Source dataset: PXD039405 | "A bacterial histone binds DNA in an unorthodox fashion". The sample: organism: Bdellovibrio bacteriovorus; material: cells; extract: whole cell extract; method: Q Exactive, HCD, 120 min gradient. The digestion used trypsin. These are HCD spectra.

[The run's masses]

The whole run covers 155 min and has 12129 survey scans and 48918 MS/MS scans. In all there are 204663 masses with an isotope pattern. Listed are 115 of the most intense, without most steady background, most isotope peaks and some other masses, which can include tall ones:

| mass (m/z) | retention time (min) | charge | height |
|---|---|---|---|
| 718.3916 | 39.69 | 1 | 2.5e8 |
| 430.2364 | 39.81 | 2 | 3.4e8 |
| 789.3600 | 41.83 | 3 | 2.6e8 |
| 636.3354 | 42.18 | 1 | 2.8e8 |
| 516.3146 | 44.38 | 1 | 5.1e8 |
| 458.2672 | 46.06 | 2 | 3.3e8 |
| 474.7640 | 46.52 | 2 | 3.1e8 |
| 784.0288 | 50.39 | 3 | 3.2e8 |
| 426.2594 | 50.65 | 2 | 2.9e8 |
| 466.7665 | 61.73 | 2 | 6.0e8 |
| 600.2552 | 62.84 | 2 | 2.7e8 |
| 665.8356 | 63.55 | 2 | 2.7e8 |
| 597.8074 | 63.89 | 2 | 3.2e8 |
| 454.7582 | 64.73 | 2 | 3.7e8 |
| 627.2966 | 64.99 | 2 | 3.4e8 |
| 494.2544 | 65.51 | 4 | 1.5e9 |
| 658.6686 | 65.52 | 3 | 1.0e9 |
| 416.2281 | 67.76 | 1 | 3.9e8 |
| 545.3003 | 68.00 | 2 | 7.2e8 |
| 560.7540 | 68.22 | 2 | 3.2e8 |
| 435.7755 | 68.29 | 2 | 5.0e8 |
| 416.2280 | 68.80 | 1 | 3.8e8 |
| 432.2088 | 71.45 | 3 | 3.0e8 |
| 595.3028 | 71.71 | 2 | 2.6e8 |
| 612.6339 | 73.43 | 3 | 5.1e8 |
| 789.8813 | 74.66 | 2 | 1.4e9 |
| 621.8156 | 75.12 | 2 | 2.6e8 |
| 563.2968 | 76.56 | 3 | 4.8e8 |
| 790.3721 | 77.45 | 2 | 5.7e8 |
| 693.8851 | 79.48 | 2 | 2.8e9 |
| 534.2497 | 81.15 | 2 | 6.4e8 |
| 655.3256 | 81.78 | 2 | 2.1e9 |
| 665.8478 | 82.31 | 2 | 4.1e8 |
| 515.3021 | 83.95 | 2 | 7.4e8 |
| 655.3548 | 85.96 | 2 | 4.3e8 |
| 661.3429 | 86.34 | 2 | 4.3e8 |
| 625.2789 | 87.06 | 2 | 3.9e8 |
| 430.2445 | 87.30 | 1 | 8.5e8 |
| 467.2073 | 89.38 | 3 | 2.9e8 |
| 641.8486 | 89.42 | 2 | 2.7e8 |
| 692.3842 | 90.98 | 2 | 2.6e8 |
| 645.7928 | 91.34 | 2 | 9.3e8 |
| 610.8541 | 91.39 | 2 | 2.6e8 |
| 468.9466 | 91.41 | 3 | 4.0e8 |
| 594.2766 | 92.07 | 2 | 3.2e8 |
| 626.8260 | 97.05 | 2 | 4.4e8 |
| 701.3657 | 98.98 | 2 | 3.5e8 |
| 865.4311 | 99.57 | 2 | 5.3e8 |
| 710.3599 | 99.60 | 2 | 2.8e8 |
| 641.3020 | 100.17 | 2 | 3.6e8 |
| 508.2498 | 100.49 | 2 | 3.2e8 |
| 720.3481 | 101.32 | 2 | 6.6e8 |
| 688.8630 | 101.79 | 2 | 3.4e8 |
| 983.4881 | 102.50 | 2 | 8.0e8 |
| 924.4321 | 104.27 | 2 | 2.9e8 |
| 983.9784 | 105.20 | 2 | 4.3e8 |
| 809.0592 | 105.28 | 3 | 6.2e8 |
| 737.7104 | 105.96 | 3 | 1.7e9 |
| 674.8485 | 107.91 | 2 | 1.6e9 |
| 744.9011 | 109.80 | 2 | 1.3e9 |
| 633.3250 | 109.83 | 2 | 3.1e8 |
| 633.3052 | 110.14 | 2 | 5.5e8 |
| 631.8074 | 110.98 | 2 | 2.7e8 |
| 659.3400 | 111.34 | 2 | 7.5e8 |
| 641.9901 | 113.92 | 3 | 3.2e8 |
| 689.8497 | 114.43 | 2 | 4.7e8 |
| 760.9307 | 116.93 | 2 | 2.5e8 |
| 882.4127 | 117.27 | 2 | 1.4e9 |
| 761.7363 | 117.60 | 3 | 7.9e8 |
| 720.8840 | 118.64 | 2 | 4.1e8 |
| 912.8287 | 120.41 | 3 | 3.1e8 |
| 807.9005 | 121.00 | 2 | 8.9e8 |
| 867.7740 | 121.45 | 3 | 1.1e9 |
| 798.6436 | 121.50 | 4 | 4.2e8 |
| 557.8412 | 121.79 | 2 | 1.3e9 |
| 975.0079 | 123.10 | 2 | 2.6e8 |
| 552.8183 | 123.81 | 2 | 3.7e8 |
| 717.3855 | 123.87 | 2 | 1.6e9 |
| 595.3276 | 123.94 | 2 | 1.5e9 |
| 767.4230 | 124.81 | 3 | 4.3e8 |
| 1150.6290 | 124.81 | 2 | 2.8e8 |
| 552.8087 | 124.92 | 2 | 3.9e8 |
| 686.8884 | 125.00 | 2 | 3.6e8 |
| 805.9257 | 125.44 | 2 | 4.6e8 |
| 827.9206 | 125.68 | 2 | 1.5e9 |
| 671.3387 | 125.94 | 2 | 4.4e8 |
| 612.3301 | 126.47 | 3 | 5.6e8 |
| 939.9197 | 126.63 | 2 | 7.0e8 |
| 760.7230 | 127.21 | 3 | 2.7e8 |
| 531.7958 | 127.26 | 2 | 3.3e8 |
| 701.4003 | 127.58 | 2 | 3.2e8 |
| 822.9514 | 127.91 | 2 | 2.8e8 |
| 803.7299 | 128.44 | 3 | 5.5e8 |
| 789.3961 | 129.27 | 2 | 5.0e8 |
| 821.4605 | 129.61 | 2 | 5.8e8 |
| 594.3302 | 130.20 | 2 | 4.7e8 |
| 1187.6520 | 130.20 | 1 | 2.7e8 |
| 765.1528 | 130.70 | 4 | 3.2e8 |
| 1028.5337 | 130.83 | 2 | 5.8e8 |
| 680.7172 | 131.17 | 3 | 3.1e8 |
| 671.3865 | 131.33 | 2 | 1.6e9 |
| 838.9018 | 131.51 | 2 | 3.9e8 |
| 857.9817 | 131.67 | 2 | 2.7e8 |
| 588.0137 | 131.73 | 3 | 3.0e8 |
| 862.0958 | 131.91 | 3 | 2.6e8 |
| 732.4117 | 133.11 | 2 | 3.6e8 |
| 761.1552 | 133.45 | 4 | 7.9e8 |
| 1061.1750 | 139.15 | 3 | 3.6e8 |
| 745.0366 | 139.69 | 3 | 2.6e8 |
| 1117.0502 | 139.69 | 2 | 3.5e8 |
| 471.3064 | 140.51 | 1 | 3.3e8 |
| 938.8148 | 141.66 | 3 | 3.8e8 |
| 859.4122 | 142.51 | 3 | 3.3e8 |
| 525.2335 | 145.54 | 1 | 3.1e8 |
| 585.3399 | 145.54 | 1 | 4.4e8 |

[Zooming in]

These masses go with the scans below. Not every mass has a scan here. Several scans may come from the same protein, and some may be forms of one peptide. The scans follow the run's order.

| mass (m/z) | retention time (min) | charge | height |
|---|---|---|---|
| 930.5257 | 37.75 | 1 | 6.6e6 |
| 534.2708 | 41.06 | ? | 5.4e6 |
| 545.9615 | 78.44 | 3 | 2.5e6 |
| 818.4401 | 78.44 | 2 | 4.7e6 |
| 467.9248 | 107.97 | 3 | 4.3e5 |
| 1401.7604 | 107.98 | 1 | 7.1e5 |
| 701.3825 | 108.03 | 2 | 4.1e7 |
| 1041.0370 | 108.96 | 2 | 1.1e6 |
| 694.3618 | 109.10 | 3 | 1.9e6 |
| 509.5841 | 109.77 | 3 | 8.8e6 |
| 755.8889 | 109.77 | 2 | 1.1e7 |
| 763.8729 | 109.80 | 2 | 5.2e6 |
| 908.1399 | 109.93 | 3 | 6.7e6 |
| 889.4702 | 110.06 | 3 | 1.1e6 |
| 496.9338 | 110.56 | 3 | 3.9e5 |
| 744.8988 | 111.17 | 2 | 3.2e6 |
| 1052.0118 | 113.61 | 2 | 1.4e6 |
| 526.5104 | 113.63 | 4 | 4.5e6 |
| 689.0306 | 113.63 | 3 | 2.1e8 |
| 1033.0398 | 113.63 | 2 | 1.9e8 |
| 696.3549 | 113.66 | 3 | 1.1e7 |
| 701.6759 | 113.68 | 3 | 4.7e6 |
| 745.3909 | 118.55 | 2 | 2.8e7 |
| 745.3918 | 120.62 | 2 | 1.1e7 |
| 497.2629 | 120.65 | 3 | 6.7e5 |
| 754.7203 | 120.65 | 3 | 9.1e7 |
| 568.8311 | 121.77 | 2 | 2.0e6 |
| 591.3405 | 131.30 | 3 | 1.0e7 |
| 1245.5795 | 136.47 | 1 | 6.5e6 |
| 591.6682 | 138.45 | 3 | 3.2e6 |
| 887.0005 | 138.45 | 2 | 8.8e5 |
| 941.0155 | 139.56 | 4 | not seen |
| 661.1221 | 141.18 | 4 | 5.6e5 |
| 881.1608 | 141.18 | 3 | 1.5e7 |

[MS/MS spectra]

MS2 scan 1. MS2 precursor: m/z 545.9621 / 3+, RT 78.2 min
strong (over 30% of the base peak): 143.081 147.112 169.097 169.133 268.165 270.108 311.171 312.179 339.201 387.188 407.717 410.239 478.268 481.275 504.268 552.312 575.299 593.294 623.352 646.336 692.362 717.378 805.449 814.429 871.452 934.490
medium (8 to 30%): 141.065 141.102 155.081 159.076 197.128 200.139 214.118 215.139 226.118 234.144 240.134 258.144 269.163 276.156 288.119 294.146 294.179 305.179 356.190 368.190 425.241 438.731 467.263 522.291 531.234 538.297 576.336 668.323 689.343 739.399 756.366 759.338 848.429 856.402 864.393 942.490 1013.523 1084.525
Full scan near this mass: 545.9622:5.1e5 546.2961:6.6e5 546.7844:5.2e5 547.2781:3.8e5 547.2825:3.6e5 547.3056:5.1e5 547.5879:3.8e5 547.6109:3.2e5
Matched peaks:
m/z 147.112: y1
m/z 276.156: y2
m/z 504.268: y4
m/z 575.299: y5
m/z 646.336: y6
m/z 717.378: y7
m/z 814.429: y8
m/z 407.717: y8++
m/z 871.452: y9
m/z 942.490: y10
m/z 1013.523: y11
m/z 143.081: b2
m/z 214.118: b3
m/z 311.171: b4
m/z 410.239: b5
m/z 481.275: b6
m/z 552.312: b7
m/z 623.352: b8
m/z 258.144: y2-H2O
m/z 387.188: y3-H2O
m/z 141.102: internal AP-CO
m/z 155.081: internal GP
m/z 169.097: internal AP
m/z 169.133: internal PV-CO
m/z 197.128: internal PV
m/z 226.118: internal AGP
m/z 240.134: internal AAP
m/z 268.165: internal APV
m/z 339.201: internal AAPV
Best hit: AAAPVAAAAAGPAAAVEEK (99%)

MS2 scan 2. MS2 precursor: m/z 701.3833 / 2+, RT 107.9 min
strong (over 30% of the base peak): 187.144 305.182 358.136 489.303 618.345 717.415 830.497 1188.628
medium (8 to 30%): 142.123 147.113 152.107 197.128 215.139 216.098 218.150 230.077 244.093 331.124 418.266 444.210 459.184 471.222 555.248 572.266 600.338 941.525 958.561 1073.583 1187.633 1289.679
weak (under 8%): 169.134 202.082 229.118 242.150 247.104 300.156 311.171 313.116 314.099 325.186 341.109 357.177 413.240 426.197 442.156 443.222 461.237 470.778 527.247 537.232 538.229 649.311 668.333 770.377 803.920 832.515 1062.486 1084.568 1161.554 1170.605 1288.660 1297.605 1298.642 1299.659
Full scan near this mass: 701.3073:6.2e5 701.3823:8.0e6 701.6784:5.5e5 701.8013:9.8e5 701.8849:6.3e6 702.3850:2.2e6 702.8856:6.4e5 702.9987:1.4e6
Matched peaks:
m/z 147.113: y1
m/z 218.150: y2
m/z 305.182: y3
m/z 418.266: y4
m/z 489.303: y5
m/z 618.345: y6
m/z 717.415: y7
m/z 830.497: y8
m/z 958.561: y9
m/z 1073.583: y10
m/z 1187.633: y11
m/z 215.139: b2
m/z 444.210: b4
m/z 572.266: b5
m/z 600.338: y6-H2O
m/z 941.525: y9-NH3
m/z 470.778: y9-H2O++
m/z 1170.605: y11-NH3
m/z 197.128: b2-H2O
m/z 311.171: b3-H2O
m/z 426.197: b4-H2O
m/z 187.144: a2
m/z 202.082: internal ND-CO
m/z 216.098: internal TN
m/z 229.118: internal VE
m/z 230.077: internal ND
m/z 242.150: internal QI
m/z 244.093: internal DQ
m/z 300.156: internal VEA
m/z 313.116: internal TND-H2O
m/z 331.124: internal TND
m/z 357.177: internal DQI
m/z 358.136: internal NDQ
m/z 413.240: internal IVEA
m/z 459.184: internal TNDQ
m/z 471.222: internal NDQI
m/z 1188.628: y11 isotope
Best hit: LTNDQIVEALSAK (99%)

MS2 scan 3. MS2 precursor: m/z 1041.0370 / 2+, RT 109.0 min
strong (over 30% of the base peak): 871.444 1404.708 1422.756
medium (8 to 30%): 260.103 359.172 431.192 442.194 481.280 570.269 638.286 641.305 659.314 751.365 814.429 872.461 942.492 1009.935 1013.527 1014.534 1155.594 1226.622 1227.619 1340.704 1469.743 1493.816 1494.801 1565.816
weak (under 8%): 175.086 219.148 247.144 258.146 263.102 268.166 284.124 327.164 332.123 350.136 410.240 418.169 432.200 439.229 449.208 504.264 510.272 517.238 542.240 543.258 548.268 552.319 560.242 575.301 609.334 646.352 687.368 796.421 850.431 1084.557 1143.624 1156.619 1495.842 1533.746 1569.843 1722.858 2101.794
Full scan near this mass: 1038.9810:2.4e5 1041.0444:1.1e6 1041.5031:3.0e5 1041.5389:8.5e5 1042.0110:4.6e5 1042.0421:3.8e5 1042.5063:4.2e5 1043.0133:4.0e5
Relative to scan 1, the neutral mass is about 445.19 Da heavier. Shared peaks include scan 1's y4, y5, y6, y8, y9, y10 and y11. Moved by the same mass: that scan's b3 to 659.314 (b7 here).
Matched peaks:
m/z 504.264: y4
m/z 575.301: y5
m/z 646.352: y6
m/z 814.429: y8
m/z 871.444: y9
m/z 942.492: y10
m/z 1013.527: y11
m/z 1084.557: y12
m/z 1155.594: y13
m/z 1226.622: y14
m/z 1422.756: y16
m/z 1493.816: y17
m/z 260.103: b2
m/z 359.172: b3
m/z 517.238: b5
m/z 659.314: b7
m/z 258.146: y2-H2O
m/z 796.421: y8-H2O
m/z 570.269: b6-H2O
m/z 641.305: b7-H2O
m/z 175.086: a1
m/z 268.166: internal APV
m/z 410.240: internal PVAAA
m/z 1014.534: y11 isotope
Best hit: W(ox)GVSAAAPVAAAAAGPAAAVEEK (75%) or something unlisted (25%)

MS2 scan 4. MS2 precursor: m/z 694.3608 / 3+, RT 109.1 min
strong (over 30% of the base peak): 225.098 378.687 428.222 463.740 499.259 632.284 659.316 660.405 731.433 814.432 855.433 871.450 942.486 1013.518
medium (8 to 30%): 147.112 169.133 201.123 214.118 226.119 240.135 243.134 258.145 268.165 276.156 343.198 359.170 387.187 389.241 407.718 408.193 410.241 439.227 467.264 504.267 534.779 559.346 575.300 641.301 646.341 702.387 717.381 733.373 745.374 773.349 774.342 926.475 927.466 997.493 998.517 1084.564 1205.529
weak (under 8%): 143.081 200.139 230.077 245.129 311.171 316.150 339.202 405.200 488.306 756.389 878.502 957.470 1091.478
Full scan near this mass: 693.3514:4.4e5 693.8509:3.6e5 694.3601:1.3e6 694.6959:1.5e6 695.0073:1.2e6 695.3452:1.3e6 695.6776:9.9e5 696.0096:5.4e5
Compared with scan 1, this peptide measures about 445.20 Da heavier. Shared peaks include scan 1's y5, y6, y7, y8, y8++, y9, y10 and y11. Moved by the same mass: scan 1's b3 to 659.316 (b7 here), b5 to 855.433 (b9 here), b6 to 926.475 (b10 here), b7 to 997.493 (b11 here).
Matched peaks:
m/z 147.112: y1
m/z 276.156: y2
m/z 405.200: y3
m/z 504.267: y4
m/z 575.300: y5
m/z 646.341: y6
m/z 717.381: y7
m/z 814.432: y8
m/z 407.718: y8++
m/z 871.450: y9
m/z 942.486: y10
m/z 1013.518: y11
m/z 1084.564: y12
m/z 359.170: b3
m/z 659.316: b7
m/z 855.433: b9
m/z 926.475: b10
m/z 997.493: b11
m/z 258.145: y2-H2O
m/z 387.187: y3-H2O
m/z 641.301: b7-H2O
m/z 143.081: internal AA
m/z 214.118: internal AAA
m/z 226.119: internal AGP
m/z 240.135: internal AAP
m/z 268.165: internal APV
m/z 311.171: internal AAAP
m/z 339.202: internal AAPV
m/z 410.241: internal PVAAA
Best hit: W(ox)GVSAAAPVAAAAAGPAAAVEEK (70%) or something unlisted (30%)

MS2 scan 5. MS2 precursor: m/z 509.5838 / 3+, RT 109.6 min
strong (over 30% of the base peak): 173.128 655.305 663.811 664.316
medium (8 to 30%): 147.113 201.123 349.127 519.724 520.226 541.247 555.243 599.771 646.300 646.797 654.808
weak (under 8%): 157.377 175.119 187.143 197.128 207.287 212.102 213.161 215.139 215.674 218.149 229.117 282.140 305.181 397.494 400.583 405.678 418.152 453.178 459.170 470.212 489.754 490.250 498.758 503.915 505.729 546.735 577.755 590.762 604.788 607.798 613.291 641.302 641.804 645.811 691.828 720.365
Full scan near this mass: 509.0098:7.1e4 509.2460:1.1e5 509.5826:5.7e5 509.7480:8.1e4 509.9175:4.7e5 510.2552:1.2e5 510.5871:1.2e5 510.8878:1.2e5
Compared with scan 2, the neutral mass is about 124.98 Da heavier. The peaks in common include scan 2's y1, y2 and y3.
Matched peaks:
m/z 147.113: y1
m/z 218.149: y2
m/z 305.181: y3
m/z 498.758: y9++
m/z 613.291: y11++
m/z 663.811: y12++
m/z 720.365: y13++
m/z 201.123: b2
m/z 489.754: y9-H2O++
m/z 654.808: y12-H2O++
m/z 655.305: y12-NH3++
m/z 173.128: a2
m/z 503.915: p-NH3+++
m/z 187.143: internal LT-CO
m/z 197.128: internal LT-H2O
m/z 213.161: internal IV
m/z 215.139: internal LT
m/z 664.316: y12++ isotope
Best hit: SLTNDQIVEALSAK, carrying a calcium ion in place of two protons (+37.947 Da) at an undetermined site (90%)

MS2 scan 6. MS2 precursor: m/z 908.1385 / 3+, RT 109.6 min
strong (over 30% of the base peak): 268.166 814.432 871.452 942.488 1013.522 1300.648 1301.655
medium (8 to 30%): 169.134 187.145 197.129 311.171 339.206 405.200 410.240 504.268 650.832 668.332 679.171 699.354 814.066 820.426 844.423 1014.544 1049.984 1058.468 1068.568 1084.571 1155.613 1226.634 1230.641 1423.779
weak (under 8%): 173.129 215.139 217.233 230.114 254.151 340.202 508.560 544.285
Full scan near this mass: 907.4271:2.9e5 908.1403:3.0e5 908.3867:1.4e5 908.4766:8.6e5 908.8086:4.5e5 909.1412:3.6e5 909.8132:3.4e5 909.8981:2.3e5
Relative to scan 1, the neutral mass is about 1086.53 Da heavier. Recurring here: that scan's y4, y8, y9, y10 and y11. Moved by the same mass: scan 1's b3 to 1300.648 (b12 here).
Matched peaks:
m/z 405.200: y3
m/z 504.268: y4
m/z 814.432: y8
m/z 871.452: y9
m/z 942.488: y10
m/z 1013.522: y11
m/z 1084.571: y12
m/z 1155.613: y13
m/z 1226.634: y14
m/z 215.139: b2
m/z 844.423: b6
m/z 1300.648: b12
m/z 650.832: b12++
m/z 699.354: b13++
m/z 197.129: b2-H2O
m/z 187.145: a2
m/z 230.114: internal SAA
m/z 268.166: internal APV
m/z 311.171: internal AAAP
m/z 339.206: internal AAPV
m/z 410.240: internal PVAAA
m/z 1301.655: b12 isotope
Best hit: TLEEK(cam)WGVSAAAPVAAAAAGPAAAVEEK (70%) or something unlisted (30%)

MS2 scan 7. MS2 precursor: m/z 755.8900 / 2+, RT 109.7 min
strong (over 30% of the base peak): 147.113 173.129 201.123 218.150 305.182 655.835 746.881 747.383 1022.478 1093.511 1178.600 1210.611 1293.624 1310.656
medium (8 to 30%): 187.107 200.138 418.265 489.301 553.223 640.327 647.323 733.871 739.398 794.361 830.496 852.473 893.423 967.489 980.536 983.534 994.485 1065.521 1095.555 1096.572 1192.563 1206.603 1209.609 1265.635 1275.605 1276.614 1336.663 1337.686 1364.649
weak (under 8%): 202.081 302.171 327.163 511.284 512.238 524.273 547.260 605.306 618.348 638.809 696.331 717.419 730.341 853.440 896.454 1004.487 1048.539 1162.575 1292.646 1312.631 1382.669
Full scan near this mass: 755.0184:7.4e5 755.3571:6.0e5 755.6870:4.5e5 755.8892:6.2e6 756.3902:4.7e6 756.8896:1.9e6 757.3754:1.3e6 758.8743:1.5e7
Against scan 5, this peptide measures about 15.96 Da lighter. Shared peaks include scan 5's b2, y1, y2 and y3. Moved by the same mass, divided by the ion's charge: that scan's y11++ to 605.306, y12++ to 655.835.
Matched peaks:
m/z 147.113: y1
m/z 218.150: y2
m/z 305.182: y3
m/z 418.265: y4
m/z 489.301: y5
m/z 618.348: y6
m/z 717.419: y7
m/z 830.496: y8
m/z 1095.555: y10
m/z 1209.609: y11
m/z 605.306: y11++
m/z 1310.656: y12
m/z 655.835: y12++
m/z 201.123: b2
m/z 302.171: b3
m/z 553.223: b5
m/z 794.361: b7
m/z 893.423: b8
m/z 1022.478: b9
m/z 1093.511: b10
m/z 1206.603: b11
m/z 1293.624: b12
m/z 1364.649: b13
m/z 200.138: y2-H2O
m/z 1192.563: y11-NH3
m/z 1292.646: y12-H2O
m/z 647.323: y12-NH3++
m/z 1275.605: b12-H2O
m/z 1276.614: b12-NH3
m/z 173.129: a2
m/z 994.485: a9
m/z 1065.521: a10
m/z 1178.600: a11
m/z 1265.635: a12
m/z 1336.663: a13
m/z 746.881: p-H2O++
m/z 747.383: p-NH3++
m/z 1210.611: y11 isotope
Best hit: SLTNDQIVEALSAK plus a sodium ion in place of a proton (+21.982 Da), site not determined (90%)

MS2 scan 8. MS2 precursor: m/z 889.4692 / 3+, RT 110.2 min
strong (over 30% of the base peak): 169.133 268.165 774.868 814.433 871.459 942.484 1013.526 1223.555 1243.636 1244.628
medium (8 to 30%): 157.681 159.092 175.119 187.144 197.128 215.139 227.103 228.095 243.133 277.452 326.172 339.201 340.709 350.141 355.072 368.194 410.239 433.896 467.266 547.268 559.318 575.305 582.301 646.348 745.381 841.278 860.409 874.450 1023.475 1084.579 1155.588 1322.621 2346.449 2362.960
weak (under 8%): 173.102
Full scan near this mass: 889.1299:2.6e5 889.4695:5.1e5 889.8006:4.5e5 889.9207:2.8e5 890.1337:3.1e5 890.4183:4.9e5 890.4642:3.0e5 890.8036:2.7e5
Matched peaks:
m/z 575.305: y5
m/z 646.348: y6
m/z 814.433: y8
m/z 871.459: y9
m/z 942.484: y10
m/z 1013.526: y11
m/z 1084.579: y12
m/z 1155.588: y13
m/z 215.139: b2
m/z 1243.636: b12
m/z 197.128: b2-H2O
m/z 326.172: b3-H2O
m/z 187.144: a2
m/z 243.133: internal LE
m/z 268.165: internal APV
m/z 339.201: internal AAPV
m/z 410.239: internal PVAAA
m/z 159.092: immonium W
m/z 1244.628: b12 isotope
Best hit: TLEEKWGVSAAAPVAAAAAGPAAAVEEK via the M+1 peak (90%)

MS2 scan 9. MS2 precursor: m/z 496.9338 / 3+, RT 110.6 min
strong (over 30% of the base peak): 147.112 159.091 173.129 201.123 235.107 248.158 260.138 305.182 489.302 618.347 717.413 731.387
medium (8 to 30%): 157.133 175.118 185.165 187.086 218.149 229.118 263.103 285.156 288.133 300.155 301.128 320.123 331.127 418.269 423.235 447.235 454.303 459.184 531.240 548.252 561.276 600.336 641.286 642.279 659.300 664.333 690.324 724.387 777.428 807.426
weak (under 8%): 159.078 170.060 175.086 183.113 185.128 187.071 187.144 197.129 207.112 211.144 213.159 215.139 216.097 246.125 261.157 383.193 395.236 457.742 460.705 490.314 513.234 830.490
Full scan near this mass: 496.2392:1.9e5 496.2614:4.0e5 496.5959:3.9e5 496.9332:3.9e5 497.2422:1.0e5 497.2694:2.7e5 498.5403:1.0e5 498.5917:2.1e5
Against scan 7, this peptide measures about 21.99 Da lighter. Shared peaks include that scan's y1, y2, y3, y4, y5, y6, y7 and y8. Moved by the same mass: that scan's b5 to 531.240.
Matched peaks:
m/z 147.112: y1
m/z 218.149: y2
m/z 305.182: y3
m/z 418.269: y4
m/z 489.302: y5
m/z 618.347: y6
m/z 717.413: y7
m/z 830.490: y8
m/z 201.123: b2
m/z 531.240: b5
m/z 659.300: b6
m/z 600.336: y6-H2O
m/z 183.113: b2-H2O
m/z 513.234: b5-H2O
m/z 641.286: b6-H2O
m/z 642.279: b6-NH3
m/z 173.129: a2
m/z 157.133: internal AL-CO
m/z 159.078: internal SA
m/z 185.128: internal AL
m/z 185.165: internal IV-CO
m/z 187.144: internal LT-CO
m/z 197.129: internal LT-H2O
m/z 213.159: internal IV
m/z 215.139: internal LT
m/z 216.097: internal TN
m/z 229.118: internal VE
m/z 300.155: internal VEA
m/z 331.127: internal TND
m/z 459.184: internal TNDQ
Best hit: SLTNDQIVEALSAK (99%)

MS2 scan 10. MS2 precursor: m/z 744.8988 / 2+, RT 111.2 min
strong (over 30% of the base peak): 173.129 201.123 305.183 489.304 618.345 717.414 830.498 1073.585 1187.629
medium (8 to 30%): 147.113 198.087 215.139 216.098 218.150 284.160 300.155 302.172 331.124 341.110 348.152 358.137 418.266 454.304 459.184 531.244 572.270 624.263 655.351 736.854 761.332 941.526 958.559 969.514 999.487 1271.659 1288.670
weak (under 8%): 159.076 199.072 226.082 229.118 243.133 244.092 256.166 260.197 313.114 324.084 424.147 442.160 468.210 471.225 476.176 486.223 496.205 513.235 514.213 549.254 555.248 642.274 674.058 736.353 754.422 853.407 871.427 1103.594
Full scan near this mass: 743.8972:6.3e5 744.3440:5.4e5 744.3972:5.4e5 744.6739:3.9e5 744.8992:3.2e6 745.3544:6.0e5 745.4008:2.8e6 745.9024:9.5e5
Same neutral mass as scan 9, at another charge. Shared peaks include scan 9's y1, y2, y3, y4, y5, y6, y7 and y8.
Matched peaks:
m/z 147.113: y1
m/z 218.150: y2
m/z 305.183: y3
m/z 418.266: y4
m/z 489.304: y5
m/z 618.345: y6
m/z 717.414: y7
m/z 830.498: y8
m/z 958.559: y9
m/z 1073.585: y10
m/z 1187.629: y11
m/z 1288.670: y12
m/z 201.123: b2
m/z 302.172: b3
m/z 531.244: b5
m/z 1271.659: b12
m/z 941.526: y9-NH3
m/z 284.160: b3-H2O
m/z 513.235: b5-H2O
m/z 514.213: b5-NH3
m/z 642.274: b6-NH3
m/z 173.129: a2
m/z 159.076: internal SA
m/z 198.087: internal TN-H2O
m/z 215.139: internal LT
m/z 216.098: internal TN
m/z 229.118: internal VE
m/z 244.092: internal DQ
m/z 300.155: internal VEA
m/z 313.114: internal TND-H2O
m/z 331.124: internal TND
m/z 358.137: internal NDQ
m/z 459.184: internal TNDQ
Best hit: SLTNDQIVEALSAK (99%)

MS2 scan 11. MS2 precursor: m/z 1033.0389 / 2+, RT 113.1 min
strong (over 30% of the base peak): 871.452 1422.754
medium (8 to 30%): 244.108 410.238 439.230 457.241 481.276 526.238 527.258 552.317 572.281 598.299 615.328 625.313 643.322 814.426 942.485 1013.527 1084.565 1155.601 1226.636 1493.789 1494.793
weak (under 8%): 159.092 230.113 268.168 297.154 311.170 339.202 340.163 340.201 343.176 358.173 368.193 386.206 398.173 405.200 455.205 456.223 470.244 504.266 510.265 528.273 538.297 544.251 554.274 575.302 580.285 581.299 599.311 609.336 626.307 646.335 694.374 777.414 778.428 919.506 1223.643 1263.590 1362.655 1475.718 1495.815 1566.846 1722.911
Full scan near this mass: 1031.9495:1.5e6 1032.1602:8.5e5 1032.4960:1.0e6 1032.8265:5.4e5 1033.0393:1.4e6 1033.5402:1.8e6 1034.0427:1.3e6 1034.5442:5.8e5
Compared with scan 1, the neutral mass is about 429.20 Da heavier. The peaks in common include scan 1's y4, y5, y6, y8, y9, y10 and y11. Shifted by that mass: that scan's b2 to 572.281 (b6 here), b3 to 643.322 (b7 here).
Matched peaks:
m/z 405.200: y3
m/z 504.266: y4
m/z 575.302: y5
m/z 646.335: y6
m/z 814.426: y8
m/z 871.452: y9
m/z 942.485: y10
m/z 1013.527: y11
m/z 1084.565: y12
m/z 1155.601: y13
m/z 1226.636: y14
m/z 1422.754: y16
m/z 1493.789: y17
m/z 1722.911: y20
m/z 244.108: b2
m/z 343.176: b3
m/z 572.281: b6
m/z 643.322: b7
m/z 554.274: b6-H2O
m/z 625.313: b7-H2O
m/z 615.328: a7
m/z 230.113: internal SAA
m/z 268.168: internal APV
m/z 297.154: internal AAGP
m/z 311.170: internal AAAP
m/z 339.202: internal AAPV
m/z 410.238: internal PVAAA
m/z 481.276: internal PVAAAA
m/z 159.092: immonium W
m/z 1494.793: y17 isotope
Best hit: WGVSAAAPVAAAAAGPAAAVEEK (99%)

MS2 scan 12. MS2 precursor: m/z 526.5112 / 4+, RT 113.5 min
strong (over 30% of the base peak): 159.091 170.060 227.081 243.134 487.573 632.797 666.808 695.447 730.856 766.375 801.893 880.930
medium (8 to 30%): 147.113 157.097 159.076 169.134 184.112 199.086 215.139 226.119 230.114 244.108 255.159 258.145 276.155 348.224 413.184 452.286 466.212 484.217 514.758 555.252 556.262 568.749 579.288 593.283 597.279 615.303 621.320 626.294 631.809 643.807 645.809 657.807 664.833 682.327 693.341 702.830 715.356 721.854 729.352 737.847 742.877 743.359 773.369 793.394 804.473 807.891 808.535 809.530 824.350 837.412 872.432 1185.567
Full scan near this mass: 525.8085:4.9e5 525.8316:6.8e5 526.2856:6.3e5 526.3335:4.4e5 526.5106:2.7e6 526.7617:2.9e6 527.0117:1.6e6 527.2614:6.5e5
Matched peaks:
m/z 147.113: y1
m/z 276.155: y2
m/z 597.279: y13++
m/z 632.797: y14++
m/z 682.327: y15++
m/z 730.856: y16++
m/z 766.375: y17++
m/z 801.893: y18++
m/z 837.412: y19++
m/z 880.930: y20++
m/z 244.108: b2
m/z 258.145: y2-H2O
m/z 721.854: y16-H2O++
m/z 226.119: internal AGP
m/z 230.114: internal SAA
m/z 159.091: immonium W
Best hit: WGVSAAAPVAAAAAGPAAAVEEK and a calcium ion in place of two protons (+37.947 Da), position not fixed by the fragments (90%)

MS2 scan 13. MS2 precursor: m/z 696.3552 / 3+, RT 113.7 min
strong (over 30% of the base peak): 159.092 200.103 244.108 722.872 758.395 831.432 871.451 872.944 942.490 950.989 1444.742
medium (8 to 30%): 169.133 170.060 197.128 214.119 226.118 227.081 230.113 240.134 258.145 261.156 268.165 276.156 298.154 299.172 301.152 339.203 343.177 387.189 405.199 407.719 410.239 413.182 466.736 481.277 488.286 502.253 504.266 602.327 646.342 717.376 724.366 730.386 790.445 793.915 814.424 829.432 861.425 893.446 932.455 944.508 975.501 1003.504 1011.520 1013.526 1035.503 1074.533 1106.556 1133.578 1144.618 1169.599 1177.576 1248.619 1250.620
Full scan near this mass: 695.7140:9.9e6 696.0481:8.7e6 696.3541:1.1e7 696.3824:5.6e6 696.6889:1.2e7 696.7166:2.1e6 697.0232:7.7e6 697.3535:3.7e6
Matched peaks: nothing assigned
Best hit: none found

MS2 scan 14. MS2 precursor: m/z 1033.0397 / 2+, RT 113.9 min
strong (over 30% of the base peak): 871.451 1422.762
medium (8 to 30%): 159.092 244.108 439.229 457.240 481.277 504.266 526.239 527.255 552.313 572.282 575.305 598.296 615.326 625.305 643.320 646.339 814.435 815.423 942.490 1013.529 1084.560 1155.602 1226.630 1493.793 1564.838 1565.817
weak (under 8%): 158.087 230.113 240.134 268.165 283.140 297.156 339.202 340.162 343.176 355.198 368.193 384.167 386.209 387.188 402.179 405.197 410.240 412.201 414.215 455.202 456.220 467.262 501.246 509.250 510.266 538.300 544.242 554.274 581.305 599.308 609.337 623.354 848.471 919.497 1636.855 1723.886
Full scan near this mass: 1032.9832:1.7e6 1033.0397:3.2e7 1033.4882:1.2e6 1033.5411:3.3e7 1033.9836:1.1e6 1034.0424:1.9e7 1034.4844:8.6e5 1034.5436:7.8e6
The same precursor as scan 11. Shared peaks include that scan's y9, y10, y11, y12, y13, y14, y16 and y17.
Matched peaks:
m/z 405.197: y3
m/z 504.266: y4
m/z 575.305: y5
m/z 646.339: y6
m/z 814.435: y8
m/z 871.451: y9
m/z 942.490: y10
m/z 1013.529: y11
m/z 1084.560: y12
m/z 1155.602: y13
m/z 1226.630: y14
m/z 1422.762: y16
m/z 1493.793: y17
m/z 1564.838: y18
m/z 244.108: b2
m/z 343.176: b3
m/z 501.246: b5
m/z 572.282: b6
m/z 643.320: b7
m/z 387.188: y3-H2O
m/z 412.201: b4-H2O
m/z 554.274: b6-H2O
m/z 625.305: b7-H2O
m/z 615.326: a7
m/z 230.113: internal SAA
m/z 240.134: internal AAP
m/z 268.165: internal APV
m/z 297.156: internal AAGP
m/z 339.202: internal AAPV
m/z 410.240: internal PVAAA
m/z 481.277: internal PVAAAA
m/z 159.092: immonium W
Best hit: WGVSAAAPVAAAAAGPAAAVEEK (99%)

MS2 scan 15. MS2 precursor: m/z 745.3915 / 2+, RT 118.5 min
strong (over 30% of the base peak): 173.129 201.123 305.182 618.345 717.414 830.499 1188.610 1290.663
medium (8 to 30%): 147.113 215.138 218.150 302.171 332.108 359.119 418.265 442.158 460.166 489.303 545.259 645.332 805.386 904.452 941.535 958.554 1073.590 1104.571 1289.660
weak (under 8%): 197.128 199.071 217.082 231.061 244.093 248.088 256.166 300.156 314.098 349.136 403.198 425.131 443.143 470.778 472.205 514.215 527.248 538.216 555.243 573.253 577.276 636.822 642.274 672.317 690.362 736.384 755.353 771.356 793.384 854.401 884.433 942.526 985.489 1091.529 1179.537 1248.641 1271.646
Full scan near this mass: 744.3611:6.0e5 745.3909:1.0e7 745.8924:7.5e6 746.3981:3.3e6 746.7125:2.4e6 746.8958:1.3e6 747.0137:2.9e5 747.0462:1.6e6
Relative to scan 10, this peptide measures about 0.99 Da heavier. The peaks in common include that scan's y3, y4, y5, y6, y7, y8, y9 and y10. Moved by the same mass: scan 10's y11 to 1188.610, y12 to 1289.660.
Matched peaks:
m/z 147.113: y1
m/z 218.150: y2
m/z 305.182: y3
m/z 418.265: y4
m/z 489.303: y5
m/z 618.345: y6
m/z 717.414: y7
m/z 830.499: y8
m/z 958.554: y9
m/z 1073.590: y10
m/z 1188.610: y11
m/z 1289.660: y12
m/z 645.332: y12++
m/z 201.123: b2
m/z 302.171: b3
m/z 941.535: y9-NH3
m/z 470.778: y9-H2O++
m/z 1271.646: y12-H2O
m/z 636.822: y12-NH3++
m/z 514.215: b5-H2O
m/z 642.274: b6-H2O
m/z 755.353: b7-H2O
m/z 173.129: a2
m/z 736.384: p-H2O++
m/z 197.128: internal LT-H2O
m/z 199.071: internal TN(deam)-H2O
m/z 215.138: internal LT
m/z 217.082: internal TN(deam)
m/z 231.061: internal N(deam)D
m/z 244.093: internal DQ
m/z 300.156: internal VEA
m/z 314.098: internal TN(deam)D-H2O
m/z 332.108: internal TN(deam)D
m/z 359.119: internal N(deam)DQ
m/z 460.166: internal TN(deam)DQ
m/z 472.205: internal N(deam)DQI
m/z 1290.663: y12 isotope
Best hit: SLTN(deam)DQIVEALSAK (99%)

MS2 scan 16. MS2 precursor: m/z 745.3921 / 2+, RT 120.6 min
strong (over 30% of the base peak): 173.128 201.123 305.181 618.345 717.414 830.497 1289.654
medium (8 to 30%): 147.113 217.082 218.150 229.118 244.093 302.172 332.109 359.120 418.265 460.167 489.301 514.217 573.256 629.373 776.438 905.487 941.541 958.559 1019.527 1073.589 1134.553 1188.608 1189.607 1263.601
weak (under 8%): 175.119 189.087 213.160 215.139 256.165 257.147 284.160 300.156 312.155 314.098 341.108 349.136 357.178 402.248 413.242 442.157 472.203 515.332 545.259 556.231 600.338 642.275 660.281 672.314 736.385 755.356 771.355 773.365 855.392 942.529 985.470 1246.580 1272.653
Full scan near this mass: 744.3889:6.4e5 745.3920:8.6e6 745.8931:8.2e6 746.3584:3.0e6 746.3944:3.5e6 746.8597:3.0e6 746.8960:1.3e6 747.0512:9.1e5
Same precursor as scan 15, but 2 min later. Recurring here: scan 15's y5, y6, y7, y8, y9, y10, y11 and y12.
Matched peaks:
m/z 147.113: y1
m/z 218.150: y2
m/z 305.181: y3
m/z 418.265: y4
m/z 489.301: y5
m/z 618.345: y6
m/z 717.414: y7
m/z 830.497: y8
m/z 958.559: y9
m/z 1073.589: y10
m/z 1188.608: y11
m/z 1289.654: y12
m/z 201.123: b2
m/z 302.172: b3
m/z 660.281: b6
m/z 773.365: b7
m/z 600.338: y6-H2O
m/z 284.160: b3-H2O
m/z 514.217: b5-H2O
m/z 642.275: b6-H2O
m/z 755.356: b7-H2O
m/z 173.128: a2
m/z 736.385: p-H2O++
m/z 189.087: internal TN(deam)-CO
m/z 213.160: internal IV
m/z 215.139: internal LT
m/z 217.082: internal TN(deam)
m/z 229.118: internal VE
m/z 244.093: internal DQ
m/z 300.156: internal VEA
m/z 314.098: internal TN(deam)D-H2O
m/z 332.109: internal TN(deam)D
m/z 357.178: internal DQI
m/z 359.120: internal N(deam)DQ
m/z 413.242: internal IVEA
m/z 460.167: internal TN(deam)DQ
m/z 472.203: internal N(deam)DQI
m/z 1189.607: y11 isotope
Best hit: SLTN(deam)DQIVEALSAK (99%)

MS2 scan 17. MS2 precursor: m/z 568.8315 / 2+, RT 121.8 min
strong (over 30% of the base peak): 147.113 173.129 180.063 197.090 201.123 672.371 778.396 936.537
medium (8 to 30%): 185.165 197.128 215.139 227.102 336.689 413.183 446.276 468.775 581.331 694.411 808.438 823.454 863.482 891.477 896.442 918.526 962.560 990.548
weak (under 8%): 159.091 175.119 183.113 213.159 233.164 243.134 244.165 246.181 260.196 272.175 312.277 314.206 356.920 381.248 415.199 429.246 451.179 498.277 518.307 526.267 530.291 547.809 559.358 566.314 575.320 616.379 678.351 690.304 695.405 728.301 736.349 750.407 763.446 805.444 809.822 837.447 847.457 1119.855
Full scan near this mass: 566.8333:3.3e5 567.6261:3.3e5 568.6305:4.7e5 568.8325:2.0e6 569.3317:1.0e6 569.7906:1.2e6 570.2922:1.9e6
Matched peaks:
m/z 147.113: y1
m/z 246.181: y2
m/z 581.331: y5
m/z 694.411: y6
m/z 823.454: y7
m/z 936.537: y8
m/z 468.775: y8++
m/z 518.307: y9++
m/z 201.123: b2
m/z 314.206: b3
m/z 778.396: b7
m/z 891.477: b8
m/z 990.548: b9
m/z 805.444: y7-H2O
m/z 918.526: y8-H2O
m/z 183.113: b2-H2O
m/z 173.129: a2
m/z 863.482: a8
m/z 962.560: a9
m/z 185.165: internal VL-CO
m/z 213.159: internal VL
m/z 215.139: internal LE-CO
m/z 243.134: internal LE
Best hit: TVLEIAELVK with a sodium ion in place of a proton (+21.982 Da); the site is not settled (90%)

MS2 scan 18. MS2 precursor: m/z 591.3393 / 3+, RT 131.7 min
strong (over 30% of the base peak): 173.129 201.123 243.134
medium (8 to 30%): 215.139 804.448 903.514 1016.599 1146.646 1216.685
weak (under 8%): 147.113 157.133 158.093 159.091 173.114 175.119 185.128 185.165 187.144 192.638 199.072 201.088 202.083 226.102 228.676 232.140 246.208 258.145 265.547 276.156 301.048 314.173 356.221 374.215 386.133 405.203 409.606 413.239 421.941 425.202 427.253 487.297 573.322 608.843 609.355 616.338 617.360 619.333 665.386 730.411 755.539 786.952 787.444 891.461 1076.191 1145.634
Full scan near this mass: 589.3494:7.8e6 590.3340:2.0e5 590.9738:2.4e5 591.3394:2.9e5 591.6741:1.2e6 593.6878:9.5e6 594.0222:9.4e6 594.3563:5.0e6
Compared with scan 17, this peptide measures about 635.35 Da heavier. Recurring here: that scan's b2 and y1. Shifted by that mass: scan 17's y5 to 1216.685 (y10 here).
Matched peaks:
m/z 147.113: y1
m/z 276.156: y2
m/z 405.203: y3
m/z 619.333: y5
m/z 804.448: y6
m/z 903.514: y7
m/z 1016.599: y8
m/z 1145.634: y9
m/z 573.322: y9++
m/z 1216.685: y10
m/z 608.843: y10++
m/z 665.386: y11++
m/z 201.123: b2
m/z 258.145: y2-H2O
m/z 609.355: b6-H2O
m/z 173.129: a2
m/z 157.133: internal IA-CO
m/z 185.128: internal IA
m/z 187.144: internal TL-CO
m/z 201.088: internal AE
m/z 215.139: internal TL
m/z 243.134: internal LE
m/z 314.173: internal EIA
m/z 356.221: internal LEI
m/z 413.239: internal AELV
m/z 427.253: internal LEIA
Best hit: TVLEIAELVK(cam)TLEEK (75%) or something unlisted (25%)

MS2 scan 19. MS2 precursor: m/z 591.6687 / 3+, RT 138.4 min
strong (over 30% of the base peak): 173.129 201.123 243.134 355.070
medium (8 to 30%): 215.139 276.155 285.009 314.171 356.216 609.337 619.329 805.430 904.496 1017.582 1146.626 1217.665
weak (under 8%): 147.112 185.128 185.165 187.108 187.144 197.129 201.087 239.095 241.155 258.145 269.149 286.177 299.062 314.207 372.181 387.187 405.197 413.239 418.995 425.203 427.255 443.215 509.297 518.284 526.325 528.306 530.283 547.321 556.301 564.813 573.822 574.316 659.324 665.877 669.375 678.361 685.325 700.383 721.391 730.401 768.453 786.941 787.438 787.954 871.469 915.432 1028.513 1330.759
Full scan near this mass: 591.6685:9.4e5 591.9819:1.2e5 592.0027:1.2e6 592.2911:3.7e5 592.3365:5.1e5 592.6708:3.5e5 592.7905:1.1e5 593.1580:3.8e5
Relative to scan 17, this peptide measures about 636.34 Da heavier. Recurring here: scan 17's b2, b3 and y1. Moved by the same mass, divided by the ion's charge: scan 17's y5 to 1217.665 (y10 here), y6 to 1330.759 (y11 here), y8++ to 786.941 (y13++ here).
Matched peaks:
m/z 147.112: y1
m/z 276.155: y2
m/z 405.197: y3
m/z 518.284: y4
m/z 619.329: y5
m/z 805.430: y6
m/z 904.496: y7
m/z 1017.582: y8
m/z 509.297: y8++
m/z 1146.626: y9
m/z 573.822: y9++
m/z 1217.665: y10
m/z 609.337: y10++
m/z 1330.759: y11
m/z 665.877: y11++
m/z 730.401: y12++
m/z 786.941: y13++
m/z 201.123: b2
m/z 314.207: b3
m/z 258.145: y2-H2O
m/z 387.187: y3-H2O
m/z 564.813: y9-H2O++
m/z 721.391: y12-H2O++
m/z 173.129: a2
m/z 185.128: internal IA
m/z 187.144: internal TL-CO
m/z 197.129: internal TL-H2O
m/z 201.087: internal AE
m/z 215.139: internal TL
m/z 243.134: internal LE
m/z 286.177: internal VK(cm)
m/z 314.171: internal EIA
m/z 356.216: internal LEI
m/z 413.239: internal AELV
m/z 427.255: internal LEIA
m/z 443.215: internal EIAE
m/z 528.306: internal ELVK(cm)
m/z 530.283: internal K(cm)TLE
Best hit: TVLEIAELVK(cm)TLEEK (75%) or something unlisted (25%)

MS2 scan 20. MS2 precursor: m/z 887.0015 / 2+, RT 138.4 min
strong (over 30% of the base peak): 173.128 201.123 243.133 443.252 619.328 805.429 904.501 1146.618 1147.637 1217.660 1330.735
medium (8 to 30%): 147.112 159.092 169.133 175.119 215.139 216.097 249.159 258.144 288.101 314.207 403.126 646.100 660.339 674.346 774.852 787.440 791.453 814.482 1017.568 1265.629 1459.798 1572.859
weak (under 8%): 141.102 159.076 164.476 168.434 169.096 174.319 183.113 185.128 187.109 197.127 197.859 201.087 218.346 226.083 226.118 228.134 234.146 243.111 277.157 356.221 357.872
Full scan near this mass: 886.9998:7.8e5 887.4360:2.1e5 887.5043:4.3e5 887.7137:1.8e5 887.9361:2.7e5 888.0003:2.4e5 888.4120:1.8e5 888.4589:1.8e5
Relative to scan 17, the neutral mass is about 636.34 Da heavier. The peaks in common include that scan's b2, b3 and y1. Shifted by that mass: scan 17's y5 to 1217.660 (y10 here), y6 to 1330.735 (y11 here), y7 to 1459.798 (y12 here), y8 to 1572.859 (y13 here).
Matched peaks:
m/z 147.112: y1
m/z 619.328: y5
m/z 805.429: y6
m/z 904.501: y7
m/z 1017.568: y8
m/z 1146.618: y9
m/z 1217.660: y10
m/z 1330.735: y11
m/z 1459.798: y12
m/z 1572.859: y13
m/z 201.123: b2
m/z 314.207: b3
m/z 443.252: b4
m/z 258.144: y2-H2O
m/z 183.113: b2-H2O
m/z 173.128: a2
m/z 185.128: internal IA
m/z 197.127: internal TL-H2O
m/z 201.087: internal AE
m/z 215.139: internal TL
m/z 243.133: internal LE
Best hit: TVLEIAELVK(cm)TLEEK (75%) or something unlisted (25%)

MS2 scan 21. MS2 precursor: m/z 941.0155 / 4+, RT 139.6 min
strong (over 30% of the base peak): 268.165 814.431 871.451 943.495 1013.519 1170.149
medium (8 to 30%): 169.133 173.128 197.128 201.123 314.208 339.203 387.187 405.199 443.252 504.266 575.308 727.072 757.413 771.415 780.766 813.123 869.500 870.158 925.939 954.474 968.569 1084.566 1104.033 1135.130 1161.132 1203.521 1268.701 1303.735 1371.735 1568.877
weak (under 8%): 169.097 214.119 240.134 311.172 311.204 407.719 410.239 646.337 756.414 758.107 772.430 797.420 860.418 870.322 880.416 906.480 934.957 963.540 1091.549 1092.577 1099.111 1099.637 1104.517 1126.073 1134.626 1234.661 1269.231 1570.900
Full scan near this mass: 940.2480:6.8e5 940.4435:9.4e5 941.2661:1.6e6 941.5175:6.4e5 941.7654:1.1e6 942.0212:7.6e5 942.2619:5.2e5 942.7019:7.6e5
Compared with scan 14, this peptide measures about 1695.97 Da heavier. The peaks in common include scan 14's y3, y4, y5, y6, y8, y9, y11 and y12.
Matched peaks:
m/z 405.199: y3
m/z 504.266: y4
m/z 575.308: y5
m/z 646.337: y6
m/z 814.431: y8
m/z 407.719: y8++
m/z 871.451: y9
m/z 1013.519: y11
m/z 1084.566: y12
m/z 201.123: b2
m/z 314.208: b3
m/z 443.252: b4
m/z 756.414: b7
m/z 869.500: b8
m/z 968.569: b9
m/z 1568.877: b14
m/z 1099.111: b20++
m/z 1134.626: b21++
m/z 1170.149: b22++
m/z 1303.735: b25++
m/z 387.187: y3-H2O
m/z 1161.132: b22-H2O++
m/z 173.128: a2
m/z 169.097: internal AP
m/z 169.133: internal PV-CO
m/z 197.128: internal PV
m/z 214.119: internal AAA
m/z 240.134: internal AAP
m/z 268.165: internal APV
m/z 311.172: internal AAAP
m/z 339.203: internal AAPV
m/z 410.239: internal PVAAA
Best hit: TVLEIAELVKTLEEKWGVSAAAPVAAAAAGPAAAVEEK (99%)

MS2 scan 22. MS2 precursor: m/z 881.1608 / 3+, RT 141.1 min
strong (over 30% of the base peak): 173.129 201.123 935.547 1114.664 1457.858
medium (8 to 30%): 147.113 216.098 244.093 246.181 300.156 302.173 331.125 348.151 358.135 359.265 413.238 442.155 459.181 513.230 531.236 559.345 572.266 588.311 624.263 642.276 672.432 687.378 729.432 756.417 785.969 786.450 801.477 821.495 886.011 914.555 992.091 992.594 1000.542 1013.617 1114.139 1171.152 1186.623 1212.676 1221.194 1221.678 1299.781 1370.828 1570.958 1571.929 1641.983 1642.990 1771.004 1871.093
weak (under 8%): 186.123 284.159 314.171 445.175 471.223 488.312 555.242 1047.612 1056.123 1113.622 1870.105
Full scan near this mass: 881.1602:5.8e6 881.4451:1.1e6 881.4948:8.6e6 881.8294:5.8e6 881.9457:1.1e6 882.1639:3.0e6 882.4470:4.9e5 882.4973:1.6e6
Compared with scan 10, the neutral mass is about 1152.68 Da heavier. Recurring here: scan 10's b2, b3, b5 and y1. Moved by the same mass: that scan's y2 to 1370.828 (y12 here), y3 to 1457.858 (y13 here), y4 to 1570.958 (y14 here), y5 to 1641.983 (y15 here), y6 to 1771.004 (y16 here).
Matched peaks:
m/z 147.113: y1
m/z 246.181: y2
m/z 359.265: y3
m/z 488.312: y4
m/z 559.345: y5
m/z 672.432: y6
m/z 801.477: y7
m/z 914.555: y8
m/z 1013.617: y9
m/z 1114.664: y10
m/z 1299.781: y11
m/z 1370.828: y12
m/z 1457.858: y13
m/z 729.432: y13++
m/z 1570.958: y14
m/z 785.969: y14++
m/z 1641.983: y15
m/z 821.495: y15++
m/z 1771.004: y16
m/z 886.011: y16++
m/z 1870.105: y17
m/z 935.547: y17++
m/z 992.091: y18++
m/z 1056.123: y19++
m/z 1113.622: y20++
m/z 1221.194: y22++
m/z 201.123: b2
m/z 302.173: b3
m/z 531.236: b5
m/z 1047.612: y19-NH3++
m/z 1212.676: y22-NH3++
m/z 284.159: b3-H2O
m/z 513.230: b5-H2O
m/z 642.276: b6-NH3
m/z 173.129: a2
m/z 216.098: internal TN
m/z 244.093: internal DQ
m/z 300.156: internal VEA
m/z 314.171: internal EAL
m/z 331.125: internal TND
m/z 358.135: internal NDQ
m/z 413.238: internal IVEA
m/z 459.181: internal TNDQ
m/z 471.223: internal NDQI
m/z 992.594: y18++ isotope
m/z 1642.990: y15 isotope
m/z 1871.093: y17 isotope
Best hit: SLTNDQIVEALSAK(cam)TVLEIAELVK (90%)

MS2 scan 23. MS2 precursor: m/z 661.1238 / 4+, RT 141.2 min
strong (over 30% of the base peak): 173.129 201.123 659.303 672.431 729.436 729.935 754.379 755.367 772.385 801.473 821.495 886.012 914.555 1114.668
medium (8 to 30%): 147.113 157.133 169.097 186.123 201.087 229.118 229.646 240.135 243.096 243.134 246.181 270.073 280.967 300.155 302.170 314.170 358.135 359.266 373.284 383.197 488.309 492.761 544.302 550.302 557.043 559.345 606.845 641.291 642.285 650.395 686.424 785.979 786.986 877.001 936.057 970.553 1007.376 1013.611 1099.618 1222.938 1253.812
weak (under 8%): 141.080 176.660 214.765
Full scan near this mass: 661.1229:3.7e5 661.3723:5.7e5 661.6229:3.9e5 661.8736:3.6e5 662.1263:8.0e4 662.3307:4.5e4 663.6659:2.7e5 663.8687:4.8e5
The same neutral mass as scan 22, in a different charge state and at about the same time. The peaks in common include scan 22's y7, y8, y9, y10, y13++, y14++, y15++ and y16++.
Matched peaks:
m/z 147.113: y1
m/z 246.181: y2
m/z 359.266: y3
m/z 488.309: y4
m/z 559.345: y5
m/z 672.431: y6
m/z 801.473: y7
m/z 914.555: y8
m/z 1013.611: y9
m/z 1114.668: y10
m/z 650.395: y11++
m/z 729.436: y13++
m/z 785.979: y14++
m/z 821.495: y15++
m/z 886.012: y16++
m/z 201.123: b2
m/z 302.170: b3
m/z 659.303: b6
m/z 772.385: b7
m/z 877.001: y16-H2O++
m/z 641.291: b6-H2O
m/z 754.379: b7-H2O
m/z 755.367: b7-NH3
m/z 173.129: a2
m/z 201.087: internal EA
m/z 229.118: internal VE
m/z 243.134: internal LE
m/z 300.155: internal VEA
m/z 314.170: internal EAL
m/z 358.135: internal NDQ
m/z 729.935: y13++ isotope
Best hit: SLTNDQIVEALSAK(cam)TVLEIAELVK (90%)

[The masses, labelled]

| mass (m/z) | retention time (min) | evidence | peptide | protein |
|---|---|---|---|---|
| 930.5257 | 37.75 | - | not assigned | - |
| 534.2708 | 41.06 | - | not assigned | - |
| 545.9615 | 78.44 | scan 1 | AAAPVAAAAAGPAAAVEEK | rplL |
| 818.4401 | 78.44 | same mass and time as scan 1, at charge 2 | AAAPVAAAAAGPAAAVEEK | rplL |
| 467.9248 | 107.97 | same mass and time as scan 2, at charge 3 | LTNDQIVEALSAK | rplL |
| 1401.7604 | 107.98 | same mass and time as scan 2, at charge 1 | LTNDQIVEALSAK | rplL |
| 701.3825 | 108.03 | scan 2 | LTNDQIVEALSAK | rplL |
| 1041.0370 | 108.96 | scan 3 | W(ox)GVSAAAPVAAAAAGPAAAVEEK (uncertain) | rplL, if the peptide is right |
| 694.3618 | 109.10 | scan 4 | W(ox)GVSAAAPVAAAAAGPAAAVEEK (uncertain) | rplL, if the peptide is right |
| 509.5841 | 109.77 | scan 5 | SLTNDQIVEALSAK, carrying a calcium ion in place of two protons (+37.947 Da) at an undetermined site | rplL |
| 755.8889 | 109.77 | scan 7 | SLTNDQIVEALSAK and a sodium ion in place of a proton (+21.982 Da), position not fixed by the fragments | rplL |
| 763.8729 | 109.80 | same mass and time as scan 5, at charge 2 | SLTNDQIVEALSAK with a calcium ion in place of two protons (+37.947 Da); the site is not settled | rplL |
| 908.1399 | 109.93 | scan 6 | TLEEK(cam)WGVSAAAPVAAAAAGPAAAVEEK (uncertain) | rplL, if the peptide is right |
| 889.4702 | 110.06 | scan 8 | TLEEKWGVSAAAPVAAAAAGPAAAVEEK via the M+1 peak | rplL |
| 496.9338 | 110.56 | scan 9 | SLTNDQIVEALSAK | rplL |
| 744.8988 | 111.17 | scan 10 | SLTNDQIVEALSAK | rplL |
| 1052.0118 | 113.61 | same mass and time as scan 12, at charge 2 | WGVSAAAPVAAAAAGPAAAVEEK, carrying a calcium ion in place of two protons (+37.947 Da) at an undetermined site | rplL |
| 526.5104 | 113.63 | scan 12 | WGVSAAAPVAAAAAGPAAAVEEK, carrying a calcium ion in place of two protons (+37.947 Da) at an undetermined site | rplL |
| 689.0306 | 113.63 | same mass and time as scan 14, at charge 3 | WGVSAAAPVAAAAAGPAAAVEEK | rplL |
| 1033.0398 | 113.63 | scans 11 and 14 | WGVSAAAPVAAAAAGPAAAVEEK | rplL |
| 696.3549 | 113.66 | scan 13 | not assigned | - |
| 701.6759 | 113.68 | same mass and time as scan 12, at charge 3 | WGVSAAAPVAAAAAGPAAAVEEK with a calcium ion in place of two protons (+37.947 Da); the site is not settled | rplL |
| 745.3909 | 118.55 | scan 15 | SLTN(deam)DQIVEALSAK | rplL |
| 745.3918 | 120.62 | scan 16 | SLTN(deam)DQIVEALSAK | rplL |
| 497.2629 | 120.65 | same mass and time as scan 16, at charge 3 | SLTN(deam)DQIVEALSAK | rplL |
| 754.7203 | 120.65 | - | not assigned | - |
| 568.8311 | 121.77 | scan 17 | TVLEIAELVK and a sodium ion in place of a proton (+21.982 Da), position not fixed by the fragments | rplL |
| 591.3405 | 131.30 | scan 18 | TVLEIAELVK(cam)TLEEK (uncertain) | rplL, if the peptide is right |
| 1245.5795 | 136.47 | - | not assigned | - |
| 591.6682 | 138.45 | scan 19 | TVLEIAELVK(cm)TLEEK (uncertain) | rplL, if the peptide is right |
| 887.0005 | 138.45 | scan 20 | TVLEIAELVK(cm)TLEEK (uncertain) | rplL, if the peptide is right |
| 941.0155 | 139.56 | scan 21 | TVLEIAELVKTLEEKWGVSAAAPVAAAAAGPAAAVEEK | rplL |
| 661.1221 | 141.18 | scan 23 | SLTNDQIVEALSAK(cam)TVLEIAELVK | rplL |
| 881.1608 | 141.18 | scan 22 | SLTNDQIVEALSAK(cam)TVLEIAELVK | rplL |

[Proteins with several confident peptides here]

- Scans 1, 2, 5, 7, 8, 9, 10, 11, 12, 14, 15, 16, 17, 21, 22 and 23: 8 peptides of Large ribosomal subunit protein bL12 (rplL, Q6MJ06). These scans cover residues 2-53 of its 122 residues. Scans 3, 4, 6, 18, 19 and 20 may belong here too.